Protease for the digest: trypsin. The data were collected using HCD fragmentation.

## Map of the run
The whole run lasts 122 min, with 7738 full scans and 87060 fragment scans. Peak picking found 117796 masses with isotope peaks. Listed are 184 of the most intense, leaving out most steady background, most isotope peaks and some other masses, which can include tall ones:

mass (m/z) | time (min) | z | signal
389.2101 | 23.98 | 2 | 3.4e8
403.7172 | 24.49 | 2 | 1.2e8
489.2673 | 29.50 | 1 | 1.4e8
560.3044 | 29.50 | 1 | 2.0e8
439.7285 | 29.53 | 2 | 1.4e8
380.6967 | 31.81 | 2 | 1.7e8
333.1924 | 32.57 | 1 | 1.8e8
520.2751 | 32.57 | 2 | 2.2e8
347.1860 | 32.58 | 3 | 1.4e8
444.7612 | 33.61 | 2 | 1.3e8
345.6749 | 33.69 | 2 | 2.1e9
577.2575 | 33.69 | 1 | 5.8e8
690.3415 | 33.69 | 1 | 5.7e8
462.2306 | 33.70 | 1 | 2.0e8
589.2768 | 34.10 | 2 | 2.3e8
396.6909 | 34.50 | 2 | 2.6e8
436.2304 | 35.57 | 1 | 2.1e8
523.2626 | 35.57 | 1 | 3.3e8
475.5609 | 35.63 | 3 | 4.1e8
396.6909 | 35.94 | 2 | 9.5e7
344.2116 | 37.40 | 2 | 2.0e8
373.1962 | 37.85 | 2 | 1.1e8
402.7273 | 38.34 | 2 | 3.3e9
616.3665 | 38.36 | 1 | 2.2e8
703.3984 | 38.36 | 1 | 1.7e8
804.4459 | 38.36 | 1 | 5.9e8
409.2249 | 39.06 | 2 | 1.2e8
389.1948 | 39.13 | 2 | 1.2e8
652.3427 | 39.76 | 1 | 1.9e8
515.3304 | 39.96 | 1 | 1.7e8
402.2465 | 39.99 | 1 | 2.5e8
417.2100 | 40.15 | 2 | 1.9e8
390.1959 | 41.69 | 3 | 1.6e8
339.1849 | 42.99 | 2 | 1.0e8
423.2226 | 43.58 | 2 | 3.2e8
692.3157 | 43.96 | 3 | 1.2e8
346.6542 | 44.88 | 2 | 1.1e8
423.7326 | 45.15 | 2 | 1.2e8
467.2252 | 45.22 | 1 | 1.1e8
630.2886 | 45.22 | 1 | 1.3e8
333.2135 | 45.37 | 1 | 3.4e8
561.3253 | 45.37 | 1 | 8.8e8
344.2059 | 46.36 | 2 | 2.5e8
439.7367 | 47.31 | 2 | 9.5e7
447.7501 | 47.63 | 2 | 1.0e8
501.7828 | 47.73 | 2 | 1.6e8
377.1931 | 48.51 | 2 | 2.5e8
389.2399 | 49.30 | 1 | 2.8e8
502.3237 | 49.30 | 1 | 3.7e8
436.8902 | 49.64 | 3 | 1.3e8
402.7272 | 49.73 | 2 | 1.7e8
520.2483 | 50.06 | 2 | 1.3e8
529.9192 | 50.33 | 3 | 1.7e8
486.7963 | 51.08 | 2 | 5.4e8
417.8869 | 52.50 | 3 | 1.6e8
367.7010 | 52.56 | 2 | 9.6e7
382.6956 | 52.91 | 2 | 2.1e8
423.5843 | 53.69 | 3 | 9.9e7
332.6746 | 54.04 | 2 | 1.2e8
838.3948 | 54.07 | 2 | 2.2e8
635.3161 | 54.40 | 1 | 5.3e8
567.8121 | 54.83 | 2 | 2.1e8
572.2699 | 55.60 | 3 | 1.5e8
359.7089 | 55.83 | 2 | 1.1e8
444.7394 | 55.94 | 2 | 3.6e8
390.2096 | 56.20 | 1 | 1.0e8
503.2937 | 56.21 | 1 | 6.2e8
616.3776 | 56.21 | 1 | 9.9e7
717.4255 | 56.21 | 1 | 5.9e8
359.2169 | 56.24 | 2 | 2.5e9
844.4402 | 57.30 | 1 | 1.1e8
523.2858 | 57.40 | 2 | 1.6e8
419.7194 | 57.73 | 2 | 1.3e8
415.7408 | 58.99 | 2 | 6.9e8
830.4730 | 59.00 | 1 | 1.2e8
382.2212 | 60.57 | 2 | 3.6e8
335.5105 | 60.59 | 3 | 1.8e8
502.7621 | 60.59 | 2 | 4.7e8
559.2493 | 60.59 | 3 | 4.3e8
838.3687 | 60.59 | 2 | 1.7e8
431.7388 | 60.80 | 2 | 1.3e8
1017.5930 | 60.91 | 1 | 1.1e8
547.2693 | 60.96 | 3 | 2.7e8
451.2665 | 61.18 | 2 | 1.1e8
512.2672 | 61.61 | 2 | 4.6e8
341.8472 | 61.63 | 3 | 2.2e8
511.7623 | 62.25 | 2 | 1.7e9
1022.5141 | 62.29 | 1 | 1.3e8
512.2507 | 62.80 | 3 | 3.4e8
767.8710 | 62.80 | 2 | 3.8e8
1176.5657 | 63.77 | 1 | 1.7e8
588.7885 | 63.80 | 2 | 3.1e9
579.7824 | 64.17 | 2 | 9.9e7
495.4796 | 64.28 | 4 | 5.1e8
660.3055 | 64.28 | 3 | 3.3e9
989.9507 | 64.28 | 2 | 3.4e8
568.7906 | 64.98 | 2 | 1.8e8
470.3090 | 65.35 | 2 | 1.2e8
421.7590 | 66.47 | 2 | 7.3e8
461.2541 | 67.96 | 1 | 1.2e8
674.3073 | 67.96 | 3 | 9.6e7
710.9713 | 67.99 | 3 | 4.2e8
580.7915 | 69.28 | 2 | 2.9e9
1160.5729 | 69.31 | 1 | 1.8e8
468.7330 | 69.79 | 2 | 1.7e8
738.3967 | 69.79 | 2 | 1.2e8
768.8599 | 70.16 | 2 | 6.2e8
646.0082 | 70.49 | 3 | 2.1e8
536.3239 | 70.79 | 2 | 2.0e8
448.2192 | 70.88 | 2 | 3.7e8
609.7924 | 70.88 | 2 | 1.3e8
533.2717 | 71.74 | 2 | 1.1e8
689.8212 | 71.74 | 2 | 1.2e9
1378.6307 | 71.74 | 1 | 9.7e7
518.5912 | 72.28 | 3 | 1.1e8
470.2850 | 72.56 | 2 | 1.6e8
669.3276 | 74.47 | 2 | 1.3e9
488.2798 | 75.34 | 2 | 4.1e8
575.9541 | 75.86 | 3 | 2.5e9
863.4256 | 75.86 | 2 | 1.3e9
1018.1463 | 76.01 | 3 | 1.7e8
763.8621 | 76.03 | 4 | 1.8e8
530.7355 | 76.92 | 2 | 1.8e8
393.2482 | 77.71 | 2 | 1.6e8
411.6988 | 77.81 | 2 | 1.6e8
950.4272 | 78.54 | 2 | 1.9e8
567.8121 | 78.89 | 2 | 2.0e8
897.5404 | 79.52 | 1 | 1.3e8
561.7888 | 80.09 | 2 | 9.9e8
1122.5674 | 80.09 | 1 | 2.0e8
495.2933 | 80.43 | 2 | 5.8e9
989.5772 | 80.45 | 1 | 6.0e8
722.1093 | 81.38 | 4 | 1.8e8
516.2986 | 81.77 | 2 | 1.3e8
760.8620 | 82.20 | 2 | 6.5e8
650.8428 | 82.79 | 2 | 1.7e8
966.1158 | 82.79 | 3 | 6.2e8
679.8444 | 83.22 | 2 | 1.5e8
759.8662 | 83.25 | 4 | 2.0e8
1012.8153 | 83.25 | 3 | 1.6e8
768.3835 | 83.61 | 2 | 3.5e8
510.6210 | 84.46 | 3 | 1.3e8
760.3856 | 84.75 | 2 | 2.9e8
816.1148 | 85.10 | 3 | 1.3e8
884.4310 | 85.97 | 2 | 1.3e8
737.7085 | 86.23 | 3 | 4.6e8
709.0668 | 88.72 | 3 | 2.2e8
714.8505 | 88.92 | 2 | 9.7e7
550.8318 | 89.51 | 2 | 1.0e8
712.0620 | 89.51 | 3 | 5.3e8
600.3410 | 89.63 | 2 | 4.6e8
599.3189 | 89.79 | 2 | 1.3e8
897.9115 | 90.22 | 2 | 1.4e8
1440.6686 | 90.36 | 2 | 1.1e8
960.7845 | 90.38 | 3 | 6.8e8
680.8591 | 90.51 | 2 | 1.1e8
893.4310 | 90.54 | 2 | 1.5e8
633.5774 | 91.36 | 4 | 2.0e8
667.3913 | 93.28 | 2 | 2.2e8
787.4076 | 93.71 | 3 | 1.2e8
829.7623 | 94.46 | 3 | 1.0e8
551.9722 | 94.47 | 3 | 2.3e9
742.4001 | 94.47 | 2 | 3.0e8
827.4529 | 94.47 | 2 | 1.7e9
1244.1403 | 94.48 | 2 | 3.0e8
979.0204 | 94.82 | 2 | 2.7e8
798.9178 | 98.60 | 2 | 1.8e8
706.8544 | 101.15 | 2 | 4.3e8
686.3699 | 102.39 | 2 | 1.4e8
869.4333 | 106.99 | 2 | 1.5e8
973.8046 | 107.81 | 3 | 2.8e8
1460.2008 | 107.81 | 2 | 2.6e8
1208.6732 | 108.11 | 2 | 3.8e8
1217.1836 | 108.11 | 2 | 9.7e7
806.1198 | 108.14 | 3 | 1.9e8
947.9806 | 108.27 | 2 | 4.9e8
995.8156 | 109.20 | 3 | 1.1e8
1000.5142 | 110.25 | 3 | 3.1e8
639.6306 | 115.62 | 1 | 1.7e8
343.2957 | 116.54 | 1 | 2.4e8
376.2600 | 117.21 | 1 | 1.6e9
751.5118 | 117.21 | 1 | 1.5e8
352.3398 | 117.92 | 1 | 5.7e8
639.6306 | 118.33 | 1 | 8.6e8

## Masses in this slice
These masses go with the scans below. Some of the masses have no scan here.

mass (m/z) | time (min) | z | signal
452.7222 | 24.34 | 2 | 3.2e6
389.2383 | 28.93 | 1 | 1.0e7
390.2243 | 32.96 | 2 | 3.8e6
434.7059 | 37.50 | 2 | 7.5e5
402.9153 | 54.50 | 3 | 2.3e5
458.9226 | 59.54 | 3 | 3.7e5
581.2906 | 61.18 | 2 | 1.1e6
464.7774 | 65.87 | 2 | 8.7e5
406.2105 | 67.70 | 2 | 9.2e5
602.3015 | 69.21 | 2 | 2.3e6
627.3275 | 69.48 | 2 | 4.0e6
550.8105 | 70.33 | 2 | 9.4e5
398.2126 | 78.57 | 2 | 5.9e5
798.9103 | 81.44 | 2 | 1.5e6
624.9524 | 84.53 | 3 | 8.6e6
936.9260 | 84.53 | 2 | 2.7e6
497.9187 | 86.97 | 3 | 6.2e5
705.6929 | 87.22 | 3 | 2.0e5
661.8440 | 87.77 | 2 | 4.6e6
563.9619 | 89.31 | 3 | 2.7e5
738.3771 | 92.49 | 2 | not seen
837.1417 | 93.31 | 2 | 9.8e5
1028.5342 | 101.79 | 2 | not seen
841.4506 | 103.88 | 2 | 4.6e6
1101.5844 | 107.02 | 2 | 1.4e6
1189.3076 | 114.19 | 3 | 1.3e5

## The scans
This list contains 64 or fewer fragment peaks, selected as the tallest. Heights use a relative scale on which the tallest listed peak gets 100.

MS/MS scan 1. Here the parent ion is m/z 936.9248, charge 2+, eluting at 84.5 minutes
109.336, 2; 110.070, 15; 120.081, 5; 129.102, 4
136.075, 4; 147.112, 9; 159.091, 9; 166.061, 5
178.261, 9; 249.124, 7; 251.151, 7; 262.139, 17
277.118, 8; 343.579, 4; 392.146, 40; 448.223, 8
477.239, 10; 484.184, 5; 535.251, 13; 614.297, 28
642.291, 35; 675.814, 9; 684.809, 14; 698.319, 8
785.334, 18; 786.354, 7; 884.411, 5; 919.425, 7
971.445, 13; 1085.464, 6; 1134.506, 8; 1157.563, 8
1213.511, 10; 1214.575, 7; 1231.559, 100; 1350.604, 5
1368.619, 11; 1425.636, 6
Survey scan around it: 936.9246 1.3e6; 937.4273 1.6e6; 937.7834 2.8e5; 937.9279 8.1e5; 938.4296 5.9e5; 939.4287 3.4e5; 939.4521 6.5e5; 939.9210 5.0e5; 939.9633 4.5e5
Proposed peptides:
#1 FEDIHPYSVSYSWDK (secure, 99%)
Matched peaks:
ion	m/z
imm(H)	110.070
imm(F)	120.081
y1-18	129.102
imm(Y)	136.075
y1	147.112
imm(W)	159.091
a2	249.124
internal IH	251.151
y2	262.139
b2	277.118
b3	392.146
y3	448.223
y4	535.251
b5	642.291
y11-18(2+)	675.814
y11(2+)	684.809
y5	698.319
y6	785.334
y7	884.411
y8	971.445
y9	1134.506
y10	1231.559
y11-18	1350.604
y11	1368.619
b12	1425.636

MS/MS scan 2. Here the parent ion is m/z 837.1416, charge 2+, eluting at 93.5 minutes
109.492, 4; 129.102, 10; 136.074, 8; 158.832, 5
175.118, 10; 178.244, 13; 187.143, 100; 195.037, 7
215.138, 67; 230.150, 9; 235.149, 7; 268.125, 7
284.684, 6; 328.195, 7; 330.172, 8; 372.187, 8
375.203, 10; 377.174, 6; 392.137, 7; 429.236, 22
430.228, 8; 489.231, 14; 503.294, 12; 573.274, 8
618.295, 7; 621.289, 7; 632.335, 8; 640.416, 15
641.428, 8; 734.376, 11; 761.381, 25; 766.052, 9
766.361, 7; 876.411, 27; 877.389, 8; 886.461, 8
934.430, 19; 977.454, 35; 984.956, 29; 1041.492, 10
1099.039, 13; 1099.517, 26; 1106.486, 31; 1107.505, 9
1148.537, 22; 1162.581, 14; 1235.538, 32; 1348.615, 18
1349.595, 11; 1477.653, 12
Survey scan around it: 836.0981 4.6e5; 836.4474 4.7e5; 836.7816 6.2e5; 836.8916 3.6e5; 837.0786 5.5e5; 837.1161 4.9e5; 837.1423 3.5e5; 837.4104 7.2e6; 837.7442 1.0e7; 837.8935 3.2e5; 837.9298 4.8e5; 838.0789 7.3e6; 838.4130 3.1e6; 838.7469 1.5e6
Proposed peptides: not identified

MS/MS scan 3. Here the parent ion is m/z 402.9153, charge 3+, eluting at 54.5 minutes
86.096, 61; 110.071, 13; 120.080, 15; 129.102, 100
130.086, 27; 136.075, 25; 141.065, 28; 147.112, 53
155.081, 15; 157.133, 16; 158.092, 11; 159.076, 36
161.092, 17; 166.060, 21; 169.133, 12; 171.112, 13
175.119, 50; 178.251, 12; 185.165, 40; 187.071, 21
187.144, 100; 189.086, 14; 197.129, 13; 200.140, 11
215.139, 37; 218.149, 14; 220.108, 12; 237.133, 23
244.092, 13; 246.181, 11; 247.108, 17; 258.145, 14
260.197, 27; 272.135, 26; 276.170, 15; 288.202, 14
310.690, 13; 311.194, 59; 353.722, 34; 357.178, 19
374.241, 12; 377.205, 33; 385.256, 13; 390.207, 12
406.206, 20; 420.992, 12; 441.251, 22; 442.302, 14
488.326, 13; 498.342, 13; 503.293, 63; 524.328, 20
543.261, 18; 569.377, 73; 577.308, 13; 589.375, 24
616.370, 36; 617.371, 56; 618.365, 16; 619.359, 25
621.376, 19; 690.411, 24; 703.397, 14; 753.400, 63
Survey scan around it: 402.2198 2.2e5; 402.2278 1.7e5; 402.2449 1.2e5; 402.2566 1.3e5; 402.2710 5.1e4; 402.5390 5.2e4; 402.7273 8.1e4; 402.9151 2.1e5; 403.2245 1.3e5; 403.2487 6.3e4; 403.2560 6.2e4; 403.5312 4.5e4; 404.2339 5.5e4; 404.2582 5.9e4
Proposed peptides:
#1 LVLKPLHGSSR (secure, 98%)
Matched peaks:
ion	m/z
imm(L/I)	86.096
imm(H)	110.071
y1-17	158.092
y1	175.119
a2	185.165
y5(2+)	272.135
y7(2+)	377.205
y4	406.206
y8(2+)	441.251
y5	543.261
y7	753.400

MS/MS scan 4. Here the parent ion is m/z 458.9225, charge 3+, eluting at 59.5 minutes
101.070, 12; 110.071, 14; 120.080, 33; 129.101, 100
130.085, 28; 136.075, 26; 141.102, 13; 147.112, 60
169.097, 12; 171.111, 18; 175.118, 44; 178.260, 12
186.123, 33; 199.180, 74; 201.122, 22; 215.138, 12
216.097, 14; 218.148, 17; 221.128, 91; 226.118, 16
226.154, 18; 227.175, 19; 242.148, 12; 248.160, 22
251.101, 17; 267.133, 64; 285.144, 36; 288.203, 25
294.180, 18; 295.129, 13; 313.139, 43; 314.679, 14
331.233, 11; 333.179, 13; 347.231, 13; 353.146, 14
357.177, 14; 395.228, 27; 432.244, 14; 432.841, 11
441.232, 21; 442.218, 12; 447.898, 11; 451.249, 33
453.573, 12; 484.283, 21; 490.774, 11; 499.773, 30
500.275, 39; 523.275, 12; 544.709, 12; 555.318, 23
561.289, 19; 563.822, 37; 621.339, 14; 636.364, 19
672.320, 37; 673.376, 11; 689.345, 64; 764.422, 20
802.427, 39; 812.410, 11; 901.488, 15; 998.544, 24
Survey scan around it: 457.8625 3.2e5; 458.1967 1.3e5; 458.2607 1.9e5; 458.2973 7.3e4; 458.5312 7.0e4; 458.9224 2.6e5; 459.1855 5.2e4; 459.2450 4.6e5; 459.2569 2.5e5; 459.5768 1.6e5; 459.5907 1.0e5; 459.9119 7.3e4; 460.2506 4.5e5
Proposed peptides:
#1 TFKPHQLQTFK (secure, 99%)
Matched peaks:
ion	m/z
imm(Q)	101.070
imm(H)	110.071
imm(F)	120.080
y1-18	129.101
y1-17	130.085
y1	147.112
a2	221.128
y2	294.180
y3	395.228
y7(2+)	451.249
b8(2+)	490.774
y8(2+)	499.773
y9-17(2+)	555.318
y9(2+)	563.822
y5	636.364
y6	764.422
y7	901.488
y8	998.544

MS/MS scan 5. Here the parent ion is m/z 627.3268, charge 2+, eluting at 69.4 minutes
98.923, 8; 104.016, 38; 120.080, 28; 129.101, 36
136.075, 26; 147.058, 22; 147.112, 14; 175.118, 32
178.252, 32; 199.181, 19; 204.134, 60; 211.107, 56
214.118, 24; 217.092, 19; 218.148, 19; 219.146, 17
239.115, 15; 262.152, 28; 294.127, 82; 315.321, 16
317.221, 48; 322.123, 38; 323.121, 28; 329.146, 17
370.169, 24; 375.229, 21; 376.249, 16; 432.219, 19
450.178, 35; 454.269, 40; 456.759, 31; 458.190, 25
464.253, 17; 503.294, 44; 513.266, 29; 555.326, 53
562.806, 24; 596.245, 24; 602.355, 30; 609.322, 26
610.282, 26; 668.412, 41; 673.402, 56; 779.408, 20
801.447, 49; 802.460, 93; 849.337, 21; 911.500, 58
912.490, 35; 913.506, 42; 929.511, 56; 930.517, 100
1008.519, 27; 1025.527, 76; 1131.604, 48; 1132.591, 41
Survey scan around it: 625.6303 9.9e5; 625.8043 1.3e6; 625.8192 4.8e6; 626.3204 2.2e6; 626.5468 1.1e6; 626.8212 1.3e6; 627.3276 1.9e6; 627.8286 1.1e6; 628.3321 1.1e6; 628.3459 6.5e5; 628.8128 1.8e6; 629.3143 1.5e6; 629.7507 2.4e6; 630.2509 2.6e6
Proposed peptides:
#1 (ac)-SVNDQITHIGK (secure, 99%)
Matched peaks:
ion	m/z
y1-18	129.101
y1	147.112
y2	204.134
b2-18	211.107
y3	317.221
internal VND	329.146
y4	454.269
b4	458.190
y9(2+)	513.266
y5	555.326
y10(2+)	562.806
y6	668.412
y8	911.500
y9-17	1008.519
y9	1025.527

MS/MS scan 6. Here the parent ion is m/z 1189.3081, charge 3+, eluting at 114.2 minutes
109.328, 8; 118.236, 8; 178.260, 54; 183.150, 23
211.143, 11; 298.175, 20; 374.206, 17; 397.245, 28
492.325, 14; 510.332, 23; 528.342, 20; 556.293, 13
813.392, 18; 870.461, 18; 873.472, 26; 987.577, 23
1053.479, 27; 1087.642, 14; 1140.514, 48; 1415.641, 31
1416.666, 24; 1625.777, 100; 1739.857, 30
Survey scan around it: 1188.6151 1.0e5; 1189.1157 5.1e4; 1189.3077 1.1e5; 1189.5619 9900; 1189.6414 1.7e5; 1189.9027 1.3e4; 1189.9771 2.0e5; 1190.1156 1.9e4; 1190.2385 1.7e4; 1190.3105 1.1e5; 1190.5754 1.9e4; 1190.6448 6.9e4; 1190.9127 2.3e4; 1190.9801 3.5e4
Proposed peptides:
#1 ILTTVPYLITAVDINSILPIFQSGFTDASDNVK (uncertain, 60%)
Matched peaks:
ion	m/z
internal LP-28	183.150
internal LP	211.143
internal TVP	298.175
internal PYL	374.206
b5-18	510.332
b5	528.342
y15(2+)	813.392
y10	1053.479
y11	1140.514
y13	1415.641
y15	1625.777

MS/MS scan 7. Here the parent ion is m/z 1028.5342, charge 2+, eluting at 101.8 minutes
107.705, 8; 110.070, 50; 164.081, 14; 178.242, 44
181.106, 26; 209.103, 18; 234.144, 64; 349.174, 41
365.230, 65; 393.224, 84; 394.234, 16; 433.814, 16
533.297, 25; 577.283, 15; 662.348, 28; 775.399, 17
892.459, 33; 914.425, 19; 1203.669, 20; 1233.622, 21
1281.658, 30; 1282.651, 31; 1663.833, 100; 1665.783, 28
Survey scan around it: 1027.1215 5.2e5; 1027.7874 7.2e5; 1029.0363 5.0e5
Proposed peptides:
#1 AIAHPSFVSIEEIEAIDSK (probable, 90%)
Matched peaks:
ion	m/z
imm(H)	110.070
internal AH	209.103
y2	234.144
y3	349.174
a4	365.230
b4	393.224
y5	533.297
y6	662.348
y14-17(2+)	775.399
b9-18	892.459
y11	1233.622
b12	1281.658
b12 iso1	1282.651
y15	1663.833

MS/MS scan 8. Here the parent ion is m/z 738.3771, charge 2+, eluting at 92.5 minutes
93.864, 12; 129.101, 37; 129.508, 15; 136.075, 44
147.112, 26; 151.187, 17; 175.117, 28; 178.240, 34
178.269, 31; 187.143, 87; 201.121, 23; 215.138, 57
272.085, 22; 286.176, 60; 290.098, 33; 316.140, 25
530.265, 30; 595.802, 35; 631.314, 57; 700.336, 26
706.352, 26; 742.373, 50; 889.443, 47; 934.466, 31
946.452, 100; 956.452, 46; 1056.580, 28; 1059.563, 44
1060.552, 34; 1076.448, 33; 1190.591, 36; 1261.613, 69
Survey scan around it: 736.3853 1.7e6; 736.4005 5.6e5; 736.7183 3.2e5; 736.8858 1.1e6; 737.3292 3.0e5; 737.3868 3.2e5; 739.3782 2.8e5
Proposed peptides:
#1 TIAMLGHDLYWR (secure, 99%)
Matched peaks:
ion	m/z
imm(Y)	136.075
y1	175.117
a2	187.143
b2	215.138
b3	286.176
y8(2+)	530.265
y9(2+)	595.802
y10(2+)	631.314
y6	889.443
b9-18	934.466
y7	946.452
y9	1190.591
y10	1261.613

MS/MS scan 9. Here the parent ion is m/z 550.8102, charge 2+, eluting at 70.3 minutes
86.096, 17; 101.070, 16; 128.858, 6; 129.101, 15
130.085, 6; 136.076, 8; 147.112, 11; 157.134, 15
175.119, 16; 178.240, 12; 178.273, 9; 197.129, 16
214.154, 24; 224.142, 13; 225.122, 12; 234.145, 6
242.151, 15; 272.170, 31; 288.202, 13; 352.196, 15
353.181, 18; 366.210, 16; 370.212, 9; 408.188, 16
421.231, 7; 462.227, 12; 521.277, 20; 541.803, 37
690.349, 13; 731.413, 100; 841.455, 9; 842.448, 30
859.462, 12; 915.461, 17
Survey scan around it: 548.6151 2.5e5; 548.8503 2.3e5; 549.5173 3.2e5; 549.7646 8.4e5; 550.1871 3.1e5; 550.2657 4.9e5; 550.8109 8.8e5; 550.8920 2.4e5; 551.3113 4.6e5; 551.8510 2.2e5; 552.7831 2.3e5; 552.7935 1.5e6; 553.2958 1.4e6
Proposed peptides:
#1 QLQPILC[+71.0371]SK (probable, 90%)
Matched peaks:
ion	m/z
imm(L/I)	86.096
a1	101.070
y1-18	129.101
y1-17	130.085
y1	147.112
a2	214.154
b2-18	224.142
b2-17	225.122
y2	234.145
b2	242.151
b3-18	352.196
b3-17	353.181
y6(2+)	366.210
b3	370.212
y3	408.188
y7-18(2+)	421.231
y4	521.277
precursor-18(2+)	541.803
y6	731.413
y7-18	841.455
y7-17	842.448
y7	859.462

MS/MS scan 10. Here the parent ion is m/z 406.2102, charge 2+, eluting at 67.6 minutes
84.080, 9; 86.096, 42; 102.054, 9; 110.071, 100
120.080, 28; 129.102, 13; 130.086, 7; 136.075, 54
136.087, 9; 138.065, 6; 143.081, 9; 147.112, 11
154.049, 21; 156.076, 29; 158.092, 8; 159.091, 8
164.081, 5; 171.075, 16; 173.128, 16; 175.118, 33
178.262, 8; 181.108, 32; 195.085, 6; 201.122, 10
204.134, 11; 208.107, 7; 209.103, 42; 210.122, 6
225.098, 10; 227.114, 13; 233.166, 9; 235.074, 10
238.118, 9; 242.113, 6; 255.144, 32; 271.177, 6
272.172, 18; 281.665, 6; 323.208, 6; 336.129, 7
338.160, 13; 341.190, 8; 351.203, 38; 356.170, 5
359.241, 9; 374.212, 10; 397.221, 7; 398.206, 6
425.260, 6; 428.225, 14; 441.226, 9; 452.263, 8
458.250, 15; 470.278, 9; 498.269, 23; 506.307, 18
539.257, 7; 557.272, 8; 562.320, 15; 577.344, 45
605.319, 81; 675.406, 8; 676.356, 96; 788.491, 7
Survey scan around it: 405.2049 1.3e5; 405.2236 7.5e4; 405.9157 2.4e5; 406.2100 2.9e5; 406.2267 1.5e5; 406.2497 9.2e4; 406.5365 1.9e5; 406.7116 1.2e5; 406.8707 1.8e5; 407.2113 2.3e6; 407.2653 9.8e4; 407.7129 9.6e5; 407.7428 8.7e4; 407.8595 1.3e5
Proposed peptides:
#1 SM(ox)AFALR (probable, 95%)
Matched peaks:
ion	m/z
imm(L/I)	86.096
imm(F)	120.080
y1-17	158.092
b2-64	171.075
y1	175.118
b2	235.074
b3-64	242.113
y2-17	271.177
y3	359.241
precursor-64(2+)	374.212
y4	506.307
y5	577.344
Another precursor seems to contribute: LNSILLHHIR (3+, m/z 405.92): y3 425.260, y4 562.320, y5 675.406, y6 788.491

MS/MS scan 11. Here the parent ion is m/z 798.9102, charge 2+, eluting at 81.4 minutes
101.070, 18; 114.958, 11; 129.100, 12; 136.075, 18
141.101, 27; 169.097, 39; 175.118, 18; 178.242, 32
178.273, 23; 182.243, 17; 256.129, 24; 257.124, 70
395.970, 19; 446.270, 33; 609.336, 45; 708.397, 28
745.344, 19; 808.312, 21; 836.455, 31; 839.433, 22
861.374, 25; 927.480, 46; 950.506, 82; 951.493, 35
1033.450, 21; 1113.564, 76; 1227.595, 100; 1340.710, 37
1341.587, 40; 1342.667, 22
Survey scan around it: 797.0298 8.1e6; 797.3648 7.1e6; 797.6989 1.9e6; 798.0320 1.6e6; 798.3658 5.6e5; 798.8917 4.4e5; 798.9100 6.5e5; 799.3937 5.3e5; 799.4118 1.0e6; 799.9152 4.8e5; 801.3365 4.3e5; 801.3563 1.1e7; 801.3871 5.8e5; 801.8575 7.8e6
Proposed peptides:
#1 GAQLNYNQVYGTLR (secure, 99%)
Matched peaks:
ion	m/z
a2	101.070
imm(Y)	136.075
y1	175.118
b3	257.124
y4	446.270
y5	609.336
y6	708.397
y7	836.455
y8	950.506
y9	1113.564
y10	1227.595
y11	1340.710

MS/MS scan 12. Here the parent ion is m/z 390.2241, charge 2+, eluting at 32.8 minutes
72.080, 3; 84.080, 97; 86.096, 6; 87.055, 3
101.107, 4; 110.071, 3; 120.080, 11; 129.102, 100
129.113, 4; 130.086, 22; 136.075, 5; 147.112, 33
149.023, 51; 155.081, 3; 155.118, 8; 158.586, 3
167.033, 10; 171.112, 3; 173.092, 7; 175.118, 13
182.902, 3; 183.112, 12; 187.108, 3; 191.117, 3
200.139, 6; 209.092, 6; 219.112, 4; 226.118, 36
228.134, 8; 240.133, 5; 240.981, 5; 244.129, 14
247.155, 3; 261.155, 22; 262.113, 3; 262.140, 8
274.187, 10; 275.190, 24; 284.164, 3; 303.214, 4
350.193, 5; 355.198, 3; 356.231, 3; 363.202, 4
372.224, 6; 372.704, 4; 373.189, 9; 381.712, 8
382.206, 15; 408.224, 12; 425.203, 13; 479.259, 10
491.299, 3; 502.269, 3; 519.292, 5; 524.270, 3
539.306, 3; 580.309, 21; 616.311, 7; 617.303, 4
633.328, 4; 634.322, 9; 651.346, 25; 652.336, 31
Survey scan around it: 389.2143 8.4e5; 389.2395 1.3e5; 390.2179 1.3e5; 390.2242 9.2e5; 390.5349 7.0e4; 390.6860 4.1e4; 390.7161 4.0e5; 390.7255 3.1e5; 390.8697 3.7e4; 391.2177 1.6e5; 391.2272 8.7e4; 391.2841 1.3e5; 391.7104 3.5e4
Proposed peptides:
#1 KATAFNK (secure, 99%)
Matched peaks:
ion	m/z
imm(K-17)	84.080
imm(N)	87.055
a1	101.107
imm(F)	120.080
y1-18	129.102
y1-17	130.086
y1	147.112
b2-17	183.112
b2	200.139
y4(2+)	240.133
y2-17	244.129
y2	261.155
b3-17	284.164
b4-17	355.198
b4	372.224
precursor-17(2+)	381.712
y3	408.224
y4	479.259
a5	491.299
b5-17	502.269
b5	519.292
y5	580.309
b6-17	616.311
b6	633.328
y6-17	634.322
y6	651.346

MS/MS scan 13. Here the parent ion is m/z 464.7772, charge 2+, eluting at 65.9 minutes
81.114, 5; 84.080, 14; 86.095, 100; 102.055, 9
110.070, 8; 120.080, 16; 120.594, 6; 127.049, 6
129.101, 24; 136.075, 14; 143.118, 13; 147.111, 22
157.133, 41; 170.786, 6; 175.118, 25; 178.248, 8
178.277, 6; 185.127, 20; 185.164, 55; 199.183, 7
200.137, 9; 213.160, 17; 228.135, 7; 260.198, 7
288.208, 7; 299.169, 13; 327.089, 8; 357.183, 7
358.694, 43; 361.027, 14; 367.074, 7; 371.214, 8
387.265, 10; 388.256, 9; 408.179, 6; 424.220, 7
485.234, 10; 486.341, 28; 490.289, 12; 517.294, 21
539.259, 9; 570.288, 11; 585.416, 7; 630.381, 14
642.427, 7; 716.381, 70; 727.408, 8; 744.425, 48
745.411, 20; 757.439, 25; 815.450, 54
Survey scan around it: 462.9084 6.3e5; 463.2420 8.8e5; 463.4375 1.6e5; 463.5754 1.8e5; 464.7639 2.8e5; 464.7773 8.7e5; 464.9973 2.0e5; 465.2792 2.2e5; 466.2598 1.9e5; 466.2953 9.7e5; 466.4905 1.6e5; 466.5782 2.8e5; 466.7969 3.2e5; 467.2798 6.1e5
Proposed peptides:
#1 IANIEQIK (secure, 99%)
Matched peaks:
ion	m/z
imm(K-17)	84.080
imm(L/I)	86.095
imm(E)	102.055
y1-18	129.101
y1	147.111
a2	157.133
b2	185.127
y2	260.198
b3	299.169
y3	388.256
internal NIEQ	485.234
y4	517.294
y5	630.381
y6-17	727.408
y6	744.425
y7	815.450

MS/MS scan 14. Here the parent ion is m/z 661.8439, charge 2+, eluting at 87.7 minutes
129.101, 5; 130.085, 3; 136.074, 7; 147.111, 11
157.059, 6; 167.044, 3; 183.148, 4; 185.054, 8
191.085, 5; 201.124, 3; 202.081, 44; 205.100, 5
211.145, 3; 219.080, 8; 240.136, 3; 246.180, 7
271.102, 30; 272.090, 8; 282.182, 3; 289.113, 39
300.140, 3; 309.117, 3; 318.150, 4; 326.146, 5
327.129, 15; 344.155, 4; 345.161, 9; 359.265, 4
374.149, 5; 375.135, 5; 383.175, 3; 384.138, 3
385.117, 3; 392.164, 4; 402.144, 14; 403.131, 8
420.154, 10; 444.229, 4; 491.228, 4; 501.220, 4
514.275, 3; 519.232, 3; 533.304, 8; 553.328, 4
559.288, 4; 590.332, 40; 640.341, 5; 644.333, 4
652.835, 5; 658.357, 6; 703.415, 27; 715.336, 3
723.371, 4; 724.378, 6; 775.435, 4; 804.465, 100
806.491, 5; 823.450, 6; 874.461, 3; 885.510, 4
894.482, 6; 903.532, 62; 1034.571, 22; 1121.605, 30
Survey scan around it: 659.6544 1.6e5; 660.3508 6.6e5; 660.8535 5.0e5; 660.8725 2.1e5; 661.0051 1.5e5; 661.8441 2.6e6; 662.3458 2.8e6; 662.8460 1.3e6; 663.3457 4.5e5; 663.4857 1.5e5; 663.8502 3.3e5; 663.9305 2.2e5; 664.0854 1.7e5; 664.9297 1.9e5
Proposed peptides:
#1 SNSMVTLGC[+71.0371]LVK (probable, 90%)
Matched peaks:
ion	m/z
y1-18	129.101
y1-17	130.085
y1	147.111
b2-17	185.054
internal SM-28	191.085
internal VT	201.124
b2	202.081
internal SM	219.080
y2	246.180
b3-18	271.102
b3-17	272.090
b3	289.113
internal SMV	318.150
internal LGC[+71.0371]	345.161
y3	359.265
b4-18	402.144
b4-17	403.131
b4	420.154
internal GC[+71.0371]LV	444.229
y4	533.304
y5	590.332
precursor-18(2+)	652.835
y6	703.415
b7-18	715.336
y7	804.465
y8-18	885.510
y8	903.532
y9	1034.571
y10	1121.605

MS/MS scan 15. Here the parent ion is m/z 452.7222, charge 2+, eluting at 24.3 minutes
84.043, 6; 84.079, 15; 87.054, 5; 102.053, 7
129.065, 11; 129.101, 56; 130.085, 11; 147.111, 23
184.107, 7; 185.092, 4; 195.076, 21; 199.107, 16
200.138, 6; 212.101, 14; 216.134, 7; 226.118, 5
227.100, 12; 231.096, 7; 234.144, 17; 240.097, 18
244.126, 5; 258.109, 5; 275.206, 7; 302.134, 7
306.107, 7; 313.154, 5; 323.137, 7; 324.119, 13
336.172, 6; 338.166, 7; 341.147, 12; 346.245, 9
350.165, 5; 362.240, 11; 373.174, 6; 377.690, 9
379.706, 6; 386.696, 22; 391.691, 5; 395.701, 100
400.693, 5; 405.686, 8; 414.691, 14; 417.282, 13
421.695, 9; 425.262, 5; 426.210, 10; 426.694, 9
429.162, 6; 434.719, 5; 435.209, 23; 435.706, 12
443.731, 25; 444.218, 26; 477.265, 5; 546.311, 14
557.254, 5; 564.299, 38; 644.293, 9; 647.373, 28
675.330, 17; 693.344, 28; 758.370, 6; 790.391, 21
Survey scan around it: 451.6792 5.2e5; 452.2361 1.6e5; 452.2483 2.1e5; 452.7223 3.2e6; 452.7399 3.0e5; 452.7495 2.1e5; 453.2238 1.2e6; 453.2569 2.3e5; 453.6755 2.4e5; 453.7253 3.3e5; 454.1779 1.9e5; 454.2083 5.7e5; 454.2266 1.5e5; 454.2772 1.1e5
Proposed peptides:
#1 NPESDKSK (secure, 99%)
Matched peaks:
ion	m/z
imm(E-18)	84.043
imm(K-17)	84.079
a1	87.054
imm(E)	102.053
y1-18	129.101
y1-17	130.085
y1	147.111
a2	184.107
b2-17	195.076
internal PE-28	199.107
b2	212.101
y2-18	216.134
internal PE	227.100
y2	234.144
a3	313.154
b3-18	323.137
b3-17	324.119
y6-18(2+)	338.166
b3	341.147
y3	362.240
y7-18(2+)	386.696
y7(2+)	395.701
internal PESD	429.162
y4	477.265
internal PESDK	557.254
y5	564.299
y6-18	675.330
y6	693.344
y7	790.391

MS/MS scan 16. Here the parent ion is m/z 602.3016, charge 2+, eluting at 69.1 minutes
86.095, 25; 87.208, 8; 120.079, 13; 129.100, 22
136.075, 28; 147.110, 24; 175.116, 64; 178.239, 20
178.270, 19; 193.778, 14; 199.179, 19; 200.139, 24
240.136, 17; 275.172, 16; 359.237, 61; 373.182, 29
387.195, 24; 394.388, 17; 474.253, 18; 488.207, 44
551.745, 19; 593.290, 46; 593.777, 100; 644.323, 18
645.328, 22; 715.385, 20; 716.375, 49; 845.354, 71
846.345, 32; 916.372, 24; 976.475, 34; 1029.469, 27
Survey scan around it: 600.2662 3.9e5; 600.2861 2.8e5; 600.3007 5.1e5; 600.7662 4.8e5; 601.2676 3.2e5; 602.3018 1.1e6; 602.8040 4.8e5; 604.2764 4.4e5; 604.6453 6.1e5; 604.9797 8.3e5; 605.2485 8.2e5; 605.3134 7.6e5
Proposed peptides:
#1 RTDDLEDALR (favoured, 70%)
Matched peaks:
ion	m/z
imm(L/I)	86.095
y1	175.116
y3	359.237
b3	373.182
y4	474.253
b4	488.207
precursor-18(2+)	593.290
precursor-17(2+)	593.777
y6	716.375
b7	845.354
b9	1029.469

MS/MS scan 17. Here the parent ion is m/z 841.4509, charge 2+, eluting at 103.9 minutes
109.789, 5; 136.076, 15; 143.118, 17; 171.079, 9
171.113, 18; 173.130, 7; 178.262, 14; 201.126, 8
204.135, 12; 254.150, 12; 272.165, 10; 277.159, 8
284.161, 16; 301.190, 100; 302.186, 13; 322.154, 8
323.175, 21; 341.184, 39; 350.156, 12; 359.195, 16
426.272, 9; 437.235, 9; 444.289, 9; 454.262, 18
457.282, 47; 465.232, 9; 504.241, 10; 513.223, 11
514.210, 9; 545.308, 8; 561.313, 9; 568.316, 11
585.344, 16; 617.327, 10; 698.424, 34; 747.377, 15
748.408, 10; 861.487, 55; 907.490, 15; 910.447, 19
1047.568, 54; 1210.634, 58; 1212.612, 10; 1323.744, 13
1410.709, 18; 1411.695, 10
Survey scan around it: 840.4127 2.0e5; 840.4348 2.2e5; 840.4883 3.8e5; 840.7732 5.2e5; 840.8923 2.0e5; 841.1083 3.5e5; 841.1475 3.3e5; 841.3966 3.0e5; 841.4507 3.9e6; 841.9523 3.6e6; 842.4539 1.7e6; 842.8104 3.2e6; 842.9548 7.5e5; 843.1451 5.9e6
Proposed peptides:
#1 GITSLYWYLQRPGK (probable, 90%)
Matched peaks:
ion	m/z
imm(Y)	136.076
a2	143.118
b2	171.113
y2	204.135
b3-18	254.150
b3	272.165
y3-17	284.161
y3	301.190
b4-18	341.184
b4	359.195
b5-18	454.262
y4	457.282
internal TSLY	465.232
internal YLQR	561.313
y5-17	568.316
y5	585.344
b6-18	617.327
y6	698.424
y7	861.487
y8	1047.568
y9	1210.634
y10	1323.744

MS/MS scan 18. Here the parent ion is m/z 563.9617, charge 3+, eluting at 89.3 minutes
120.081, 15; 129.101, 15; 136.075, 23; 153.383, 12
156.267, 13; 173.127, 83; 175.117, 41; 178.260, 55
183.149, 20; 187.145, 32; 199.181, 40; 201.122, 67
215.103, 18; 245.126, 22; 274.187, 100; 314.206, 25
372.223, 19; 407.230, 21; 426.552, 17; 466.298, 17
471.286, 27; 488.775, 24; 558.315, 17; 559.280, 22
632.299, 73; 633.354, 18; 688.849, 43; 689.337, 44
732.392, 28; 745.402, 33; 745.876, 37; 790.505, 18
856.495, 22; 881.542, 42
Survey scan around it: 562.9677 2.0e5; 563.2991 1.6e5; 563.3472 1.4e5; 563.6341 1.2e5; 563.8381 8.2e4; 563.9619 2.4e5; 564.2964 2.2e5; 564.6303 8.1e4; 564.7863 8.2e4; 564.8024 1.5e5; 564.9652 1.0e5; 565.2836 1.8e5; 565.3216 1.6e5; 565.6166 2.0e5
Proposed peptides:
#1 SLLIGELDHHWDVR (probable, 90%)
Matched peaks:
ion	m/z
a2	173.127
y1	175.117
b2	201.122
internal DV	215.103
y2	274.187
b3	314.206
b5-18	466.298
y10(2+)	632.299
y11(2+)	688.849

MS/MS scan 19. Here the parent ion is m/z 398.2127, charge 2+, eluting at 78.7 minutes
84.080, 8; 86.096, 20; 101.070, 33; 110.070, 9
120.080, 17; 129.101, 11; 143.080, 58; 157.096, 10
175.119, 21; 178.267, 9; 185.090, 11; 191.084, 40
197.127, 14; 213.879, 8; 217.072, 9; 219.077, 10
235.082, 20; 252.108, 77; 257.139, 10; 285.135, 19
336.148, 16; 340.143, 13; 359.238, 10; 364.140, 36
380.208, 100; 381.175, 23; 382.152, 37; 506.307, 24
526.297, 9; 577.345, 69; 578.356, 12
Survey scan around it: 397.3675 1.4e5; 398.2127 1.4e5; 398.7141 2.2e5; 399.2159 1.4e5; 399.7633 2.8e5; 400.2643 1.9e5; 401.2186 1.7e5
Relative to scan 10, this peptide measures about 16.00 Da lighter. Shared peaks include scan 10's y1, y3, y4 and y5. Shifted by that mass: that scan's b2 to 219.077.
Proposed peptides:
#1 SMAFALR (probable, 90%)
Matched peaks:
ion	m/z
imm(L/I)	86.096
imm(F)	120.080
y1	175.119
a2	191.084
b2	219.077
y3	359.238
y4	506.307
y5	577.345

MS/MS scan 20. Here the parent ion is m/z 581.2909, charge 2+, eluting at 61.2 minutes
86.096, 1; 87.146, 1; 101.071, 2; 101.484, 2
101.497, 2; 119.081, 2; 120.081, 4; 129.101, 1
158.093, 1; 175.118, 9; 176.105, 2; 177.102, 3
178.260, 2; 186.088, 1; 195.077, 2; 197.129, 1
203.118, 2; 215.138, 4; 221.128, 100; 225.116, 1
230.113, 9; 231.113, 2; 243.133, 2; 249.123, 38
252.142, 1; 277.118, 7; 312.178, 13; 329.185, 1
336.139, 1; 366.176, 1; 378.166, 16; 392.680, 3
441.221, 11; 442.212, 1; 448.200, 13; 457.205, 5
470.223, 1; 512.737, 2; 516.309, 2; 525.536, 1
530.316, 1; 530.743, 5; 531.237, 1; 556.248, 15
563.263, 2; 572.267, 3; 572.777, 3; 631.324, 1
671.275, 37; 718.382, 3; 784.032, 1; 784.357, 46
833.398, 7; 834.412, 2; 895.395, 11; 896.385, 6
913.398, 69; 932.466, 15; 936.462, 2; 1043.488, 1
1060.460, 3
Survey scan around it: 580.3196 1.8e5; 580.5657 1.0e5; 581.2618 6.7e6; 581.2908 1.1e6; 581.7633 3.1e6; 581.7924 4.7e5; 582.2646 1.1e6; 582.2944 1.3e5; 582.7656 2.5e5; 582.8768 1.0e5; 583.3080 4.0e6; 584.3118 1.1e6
Proposed peptides:
#1 TQVDSDVEIR (probable, 90%)
Matched peaks:
ion	m/z
imm(L/I)	86.096
imm(Q)	101.071
y1-17	158.093
y1	175.118
b2	230.113
b3	329.185
y4	516.309
b5	531.237
precursor-17(2+)	572.777
y6	718.382
y7	833.398
y8	932.466
y9-17	1043.488

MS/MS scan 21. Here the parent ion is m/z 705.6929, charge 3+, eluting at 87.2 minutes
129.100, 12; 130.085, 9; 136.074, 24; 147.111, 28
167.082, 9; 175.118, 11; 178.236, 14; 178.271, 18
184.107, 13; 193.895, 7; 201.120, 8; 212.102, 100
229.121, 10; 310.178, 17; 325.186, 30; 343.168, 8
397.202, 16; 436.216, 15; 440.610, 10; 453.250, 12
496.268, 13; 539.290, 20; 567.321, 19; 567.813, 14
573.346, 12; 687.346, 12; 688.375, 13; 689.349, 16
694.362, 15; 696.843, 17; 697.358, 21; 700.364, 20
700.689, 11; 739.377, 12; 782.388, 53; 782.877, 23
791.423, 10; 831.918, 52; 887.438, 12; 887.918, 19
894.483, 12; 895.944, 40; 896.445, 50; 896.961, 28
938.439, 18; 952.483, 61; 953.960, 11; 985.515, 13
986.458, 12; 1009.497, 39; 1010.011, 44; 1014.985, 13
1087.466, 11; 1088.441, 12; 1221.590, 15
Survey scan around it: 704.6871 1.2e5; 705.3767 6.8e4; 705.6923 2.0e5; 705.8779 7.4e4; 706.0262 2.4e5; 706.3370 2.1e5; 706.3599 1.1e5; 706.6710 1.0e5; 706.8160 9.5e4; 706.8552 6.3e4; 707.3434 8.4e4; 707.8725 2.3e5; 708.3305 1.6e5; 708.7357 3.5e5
Proposed peptides:
#1 PNIQVWRPADGNEVSAAYK (secure, 99%)
Matched peaks:
ion	m/z
y1-17	130.085
imm(Y)	136.074
y1	147.111
a2	184.107
b2	212.102
y2	310.178
b3	325.186
b4-17	436.216
b4	453.250
b8(2+)	496.268
y5	539.290
y13(2+)	689.349
b13(2+)	739.377
y14(2+)	782.388
y15(2+)	831.918
y16-17(2+)	887.438
b7	894.483
y16(2+)	895.944
y16(2+) iso1	896.445
y17(2+)	952.483
y18(2+)	1009.497
y12	1221.590

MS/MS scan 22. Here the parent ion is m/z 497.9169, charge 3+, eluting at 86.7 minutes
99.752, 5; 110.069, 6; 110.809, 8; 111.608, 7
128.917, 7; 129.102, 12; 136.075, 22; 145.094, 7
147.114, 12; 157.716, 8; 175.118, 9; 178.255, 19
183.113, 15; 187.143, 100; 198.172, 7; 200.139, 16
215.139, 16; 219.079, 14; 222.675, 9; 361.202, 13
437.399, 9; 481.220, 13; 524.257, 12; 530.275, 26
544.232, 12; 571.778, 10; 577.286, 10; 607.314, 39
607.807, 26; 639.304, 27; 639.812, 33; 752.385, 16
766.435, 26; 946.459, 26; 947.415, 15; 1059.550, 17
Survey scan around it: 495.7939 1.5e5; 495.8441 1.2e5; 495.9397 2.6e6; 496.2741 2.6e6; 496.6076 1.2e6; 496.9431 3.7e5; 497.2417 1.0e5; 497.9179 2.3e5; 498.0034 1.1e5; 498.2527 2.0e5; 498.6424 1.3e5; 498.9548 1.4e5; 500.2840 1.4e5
Relative to scan 8, the neutral mass is about 15.99 Da heavier. The peaks in common include scan 8's b2, y1, y7 and y8(2+). Moved by the same mass, divided by the ion's charge: scan 8's y10(2+) to 639.304.
Proposed peptides:
#1 TIAM(ox)LGHDLYWR (secure, 98%)
Matched peaks:
ion	m/z
imm(H)	110.069
imm(Y)	136.075
y1	175.118
a2	187.143
b2	215.139
y2	361.202
y3	524.257
y8(2+)	530.275
y10-64(2+)	607.314
y10(2+)	639.304
y5	752.385
y7	946.459
y8	1059.550

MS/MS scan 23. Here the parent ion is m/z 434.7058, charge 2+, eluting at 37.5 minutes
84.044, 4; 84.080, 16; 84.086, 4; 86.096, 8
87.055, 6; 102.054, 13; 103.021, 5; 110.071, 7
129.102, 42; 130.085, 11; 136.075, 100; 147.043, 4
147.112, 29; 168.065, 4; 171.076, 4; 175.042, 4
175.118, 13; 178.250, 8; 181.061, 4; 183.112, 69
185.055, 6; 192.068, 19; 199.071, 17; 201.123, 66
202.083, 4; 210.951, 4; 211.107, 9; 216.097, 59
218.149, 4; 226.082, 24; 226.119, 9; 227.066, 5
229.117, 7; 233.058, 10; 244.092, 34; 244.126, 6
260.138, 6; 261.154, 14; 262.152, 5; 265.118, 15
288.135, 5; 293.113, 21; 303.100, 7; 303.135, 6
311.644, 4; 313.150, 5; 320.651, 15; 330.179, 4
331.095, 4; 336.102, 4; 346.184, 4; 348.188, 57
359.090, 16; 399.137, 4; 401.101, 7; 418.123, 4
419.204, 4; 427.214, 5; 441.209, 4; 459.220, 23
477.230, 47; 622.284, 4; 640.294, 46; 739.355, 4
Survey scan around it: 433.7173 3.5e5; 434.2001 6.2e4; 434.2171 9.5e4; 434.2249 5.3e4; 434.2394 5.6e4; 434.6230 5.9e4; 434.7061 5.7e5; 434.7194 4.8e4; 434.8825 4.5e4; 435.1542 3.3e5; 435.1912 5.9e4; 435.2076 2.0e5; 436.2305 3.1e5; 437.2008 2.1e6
Proposed peptides:
#1 EVYESNK (secure, 99%)
Matched peaks:
ion	m/z
imm(E-18)	84.044
imm(K-17)	84.080
imm(N)	87.055
a1	102.054
y1-18	129.102
y1-17	130.085
imm(Y)	136.075
y1	147.112
a2	201.123
internal SN	202.083
b2-18	211.107
b2	229.117
y2-17	244.126
y2	261.154
internal YE-28	265.118
internal YE	293.113
y5-18(2+)	311.644
y5(2+)	320.651
y3-18	330.179
y3	348.188
y4-18	459.220
y4	477.230
y5-18	622.284
y5	640.294
y6	739.355

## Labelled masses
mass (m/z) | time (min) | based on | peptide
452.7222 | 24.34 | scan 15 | NPESDKSK
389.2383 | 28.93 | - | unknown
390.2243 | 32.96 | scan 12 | KATAFNK
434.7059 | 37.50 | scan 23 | EVYESNK
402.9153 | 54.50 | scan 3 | LVLKPLHGSSR
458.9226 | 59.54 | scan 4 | TFKPHQLQTFK
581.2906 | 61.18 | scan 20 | TQVDSDVEIR
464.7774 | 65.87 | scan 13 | IANIEQIK
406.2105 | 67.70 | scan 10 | SM(ox)AFALR
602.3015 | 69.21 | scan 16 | RTDDLEDALR (uncertain)
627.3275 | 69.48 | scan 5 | (ac)-SVNDQITHIGK
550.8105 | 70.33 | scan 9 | QLQPILC[+71.0371]SK
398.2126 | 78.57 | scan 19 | SMAFALR
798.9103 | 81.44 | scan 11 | GAQLNYNQVYGTLR
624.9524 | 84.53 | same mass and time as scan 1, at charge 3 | FEDIHPYSVSYSWDK
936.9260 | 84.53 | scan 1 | FEDIHPYSVSYSWDK
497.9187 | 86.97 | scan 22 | TIAM(ox)LGHDLYWR
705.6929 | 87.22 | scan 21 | PNIQVWRPADGNEVSAAYK
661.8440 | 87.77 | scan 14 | SNSMVTLGC[+71.0371]LVK
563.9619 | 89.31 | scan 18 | SLLIGELDHHWDVR
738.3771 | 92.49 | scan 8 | TIAMLGHDLYWR
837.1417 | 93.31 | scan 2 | unknown
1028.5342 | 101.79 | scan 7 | AIAHPSFVSIEEIEAIDSK
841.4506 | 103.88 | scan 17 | GITSLYWYLQRPGK
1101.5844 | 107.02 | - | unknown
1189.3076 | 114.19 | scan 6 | ILTTVPYLITAVDINSILPIFQSGFTDASDNVK (uncertain)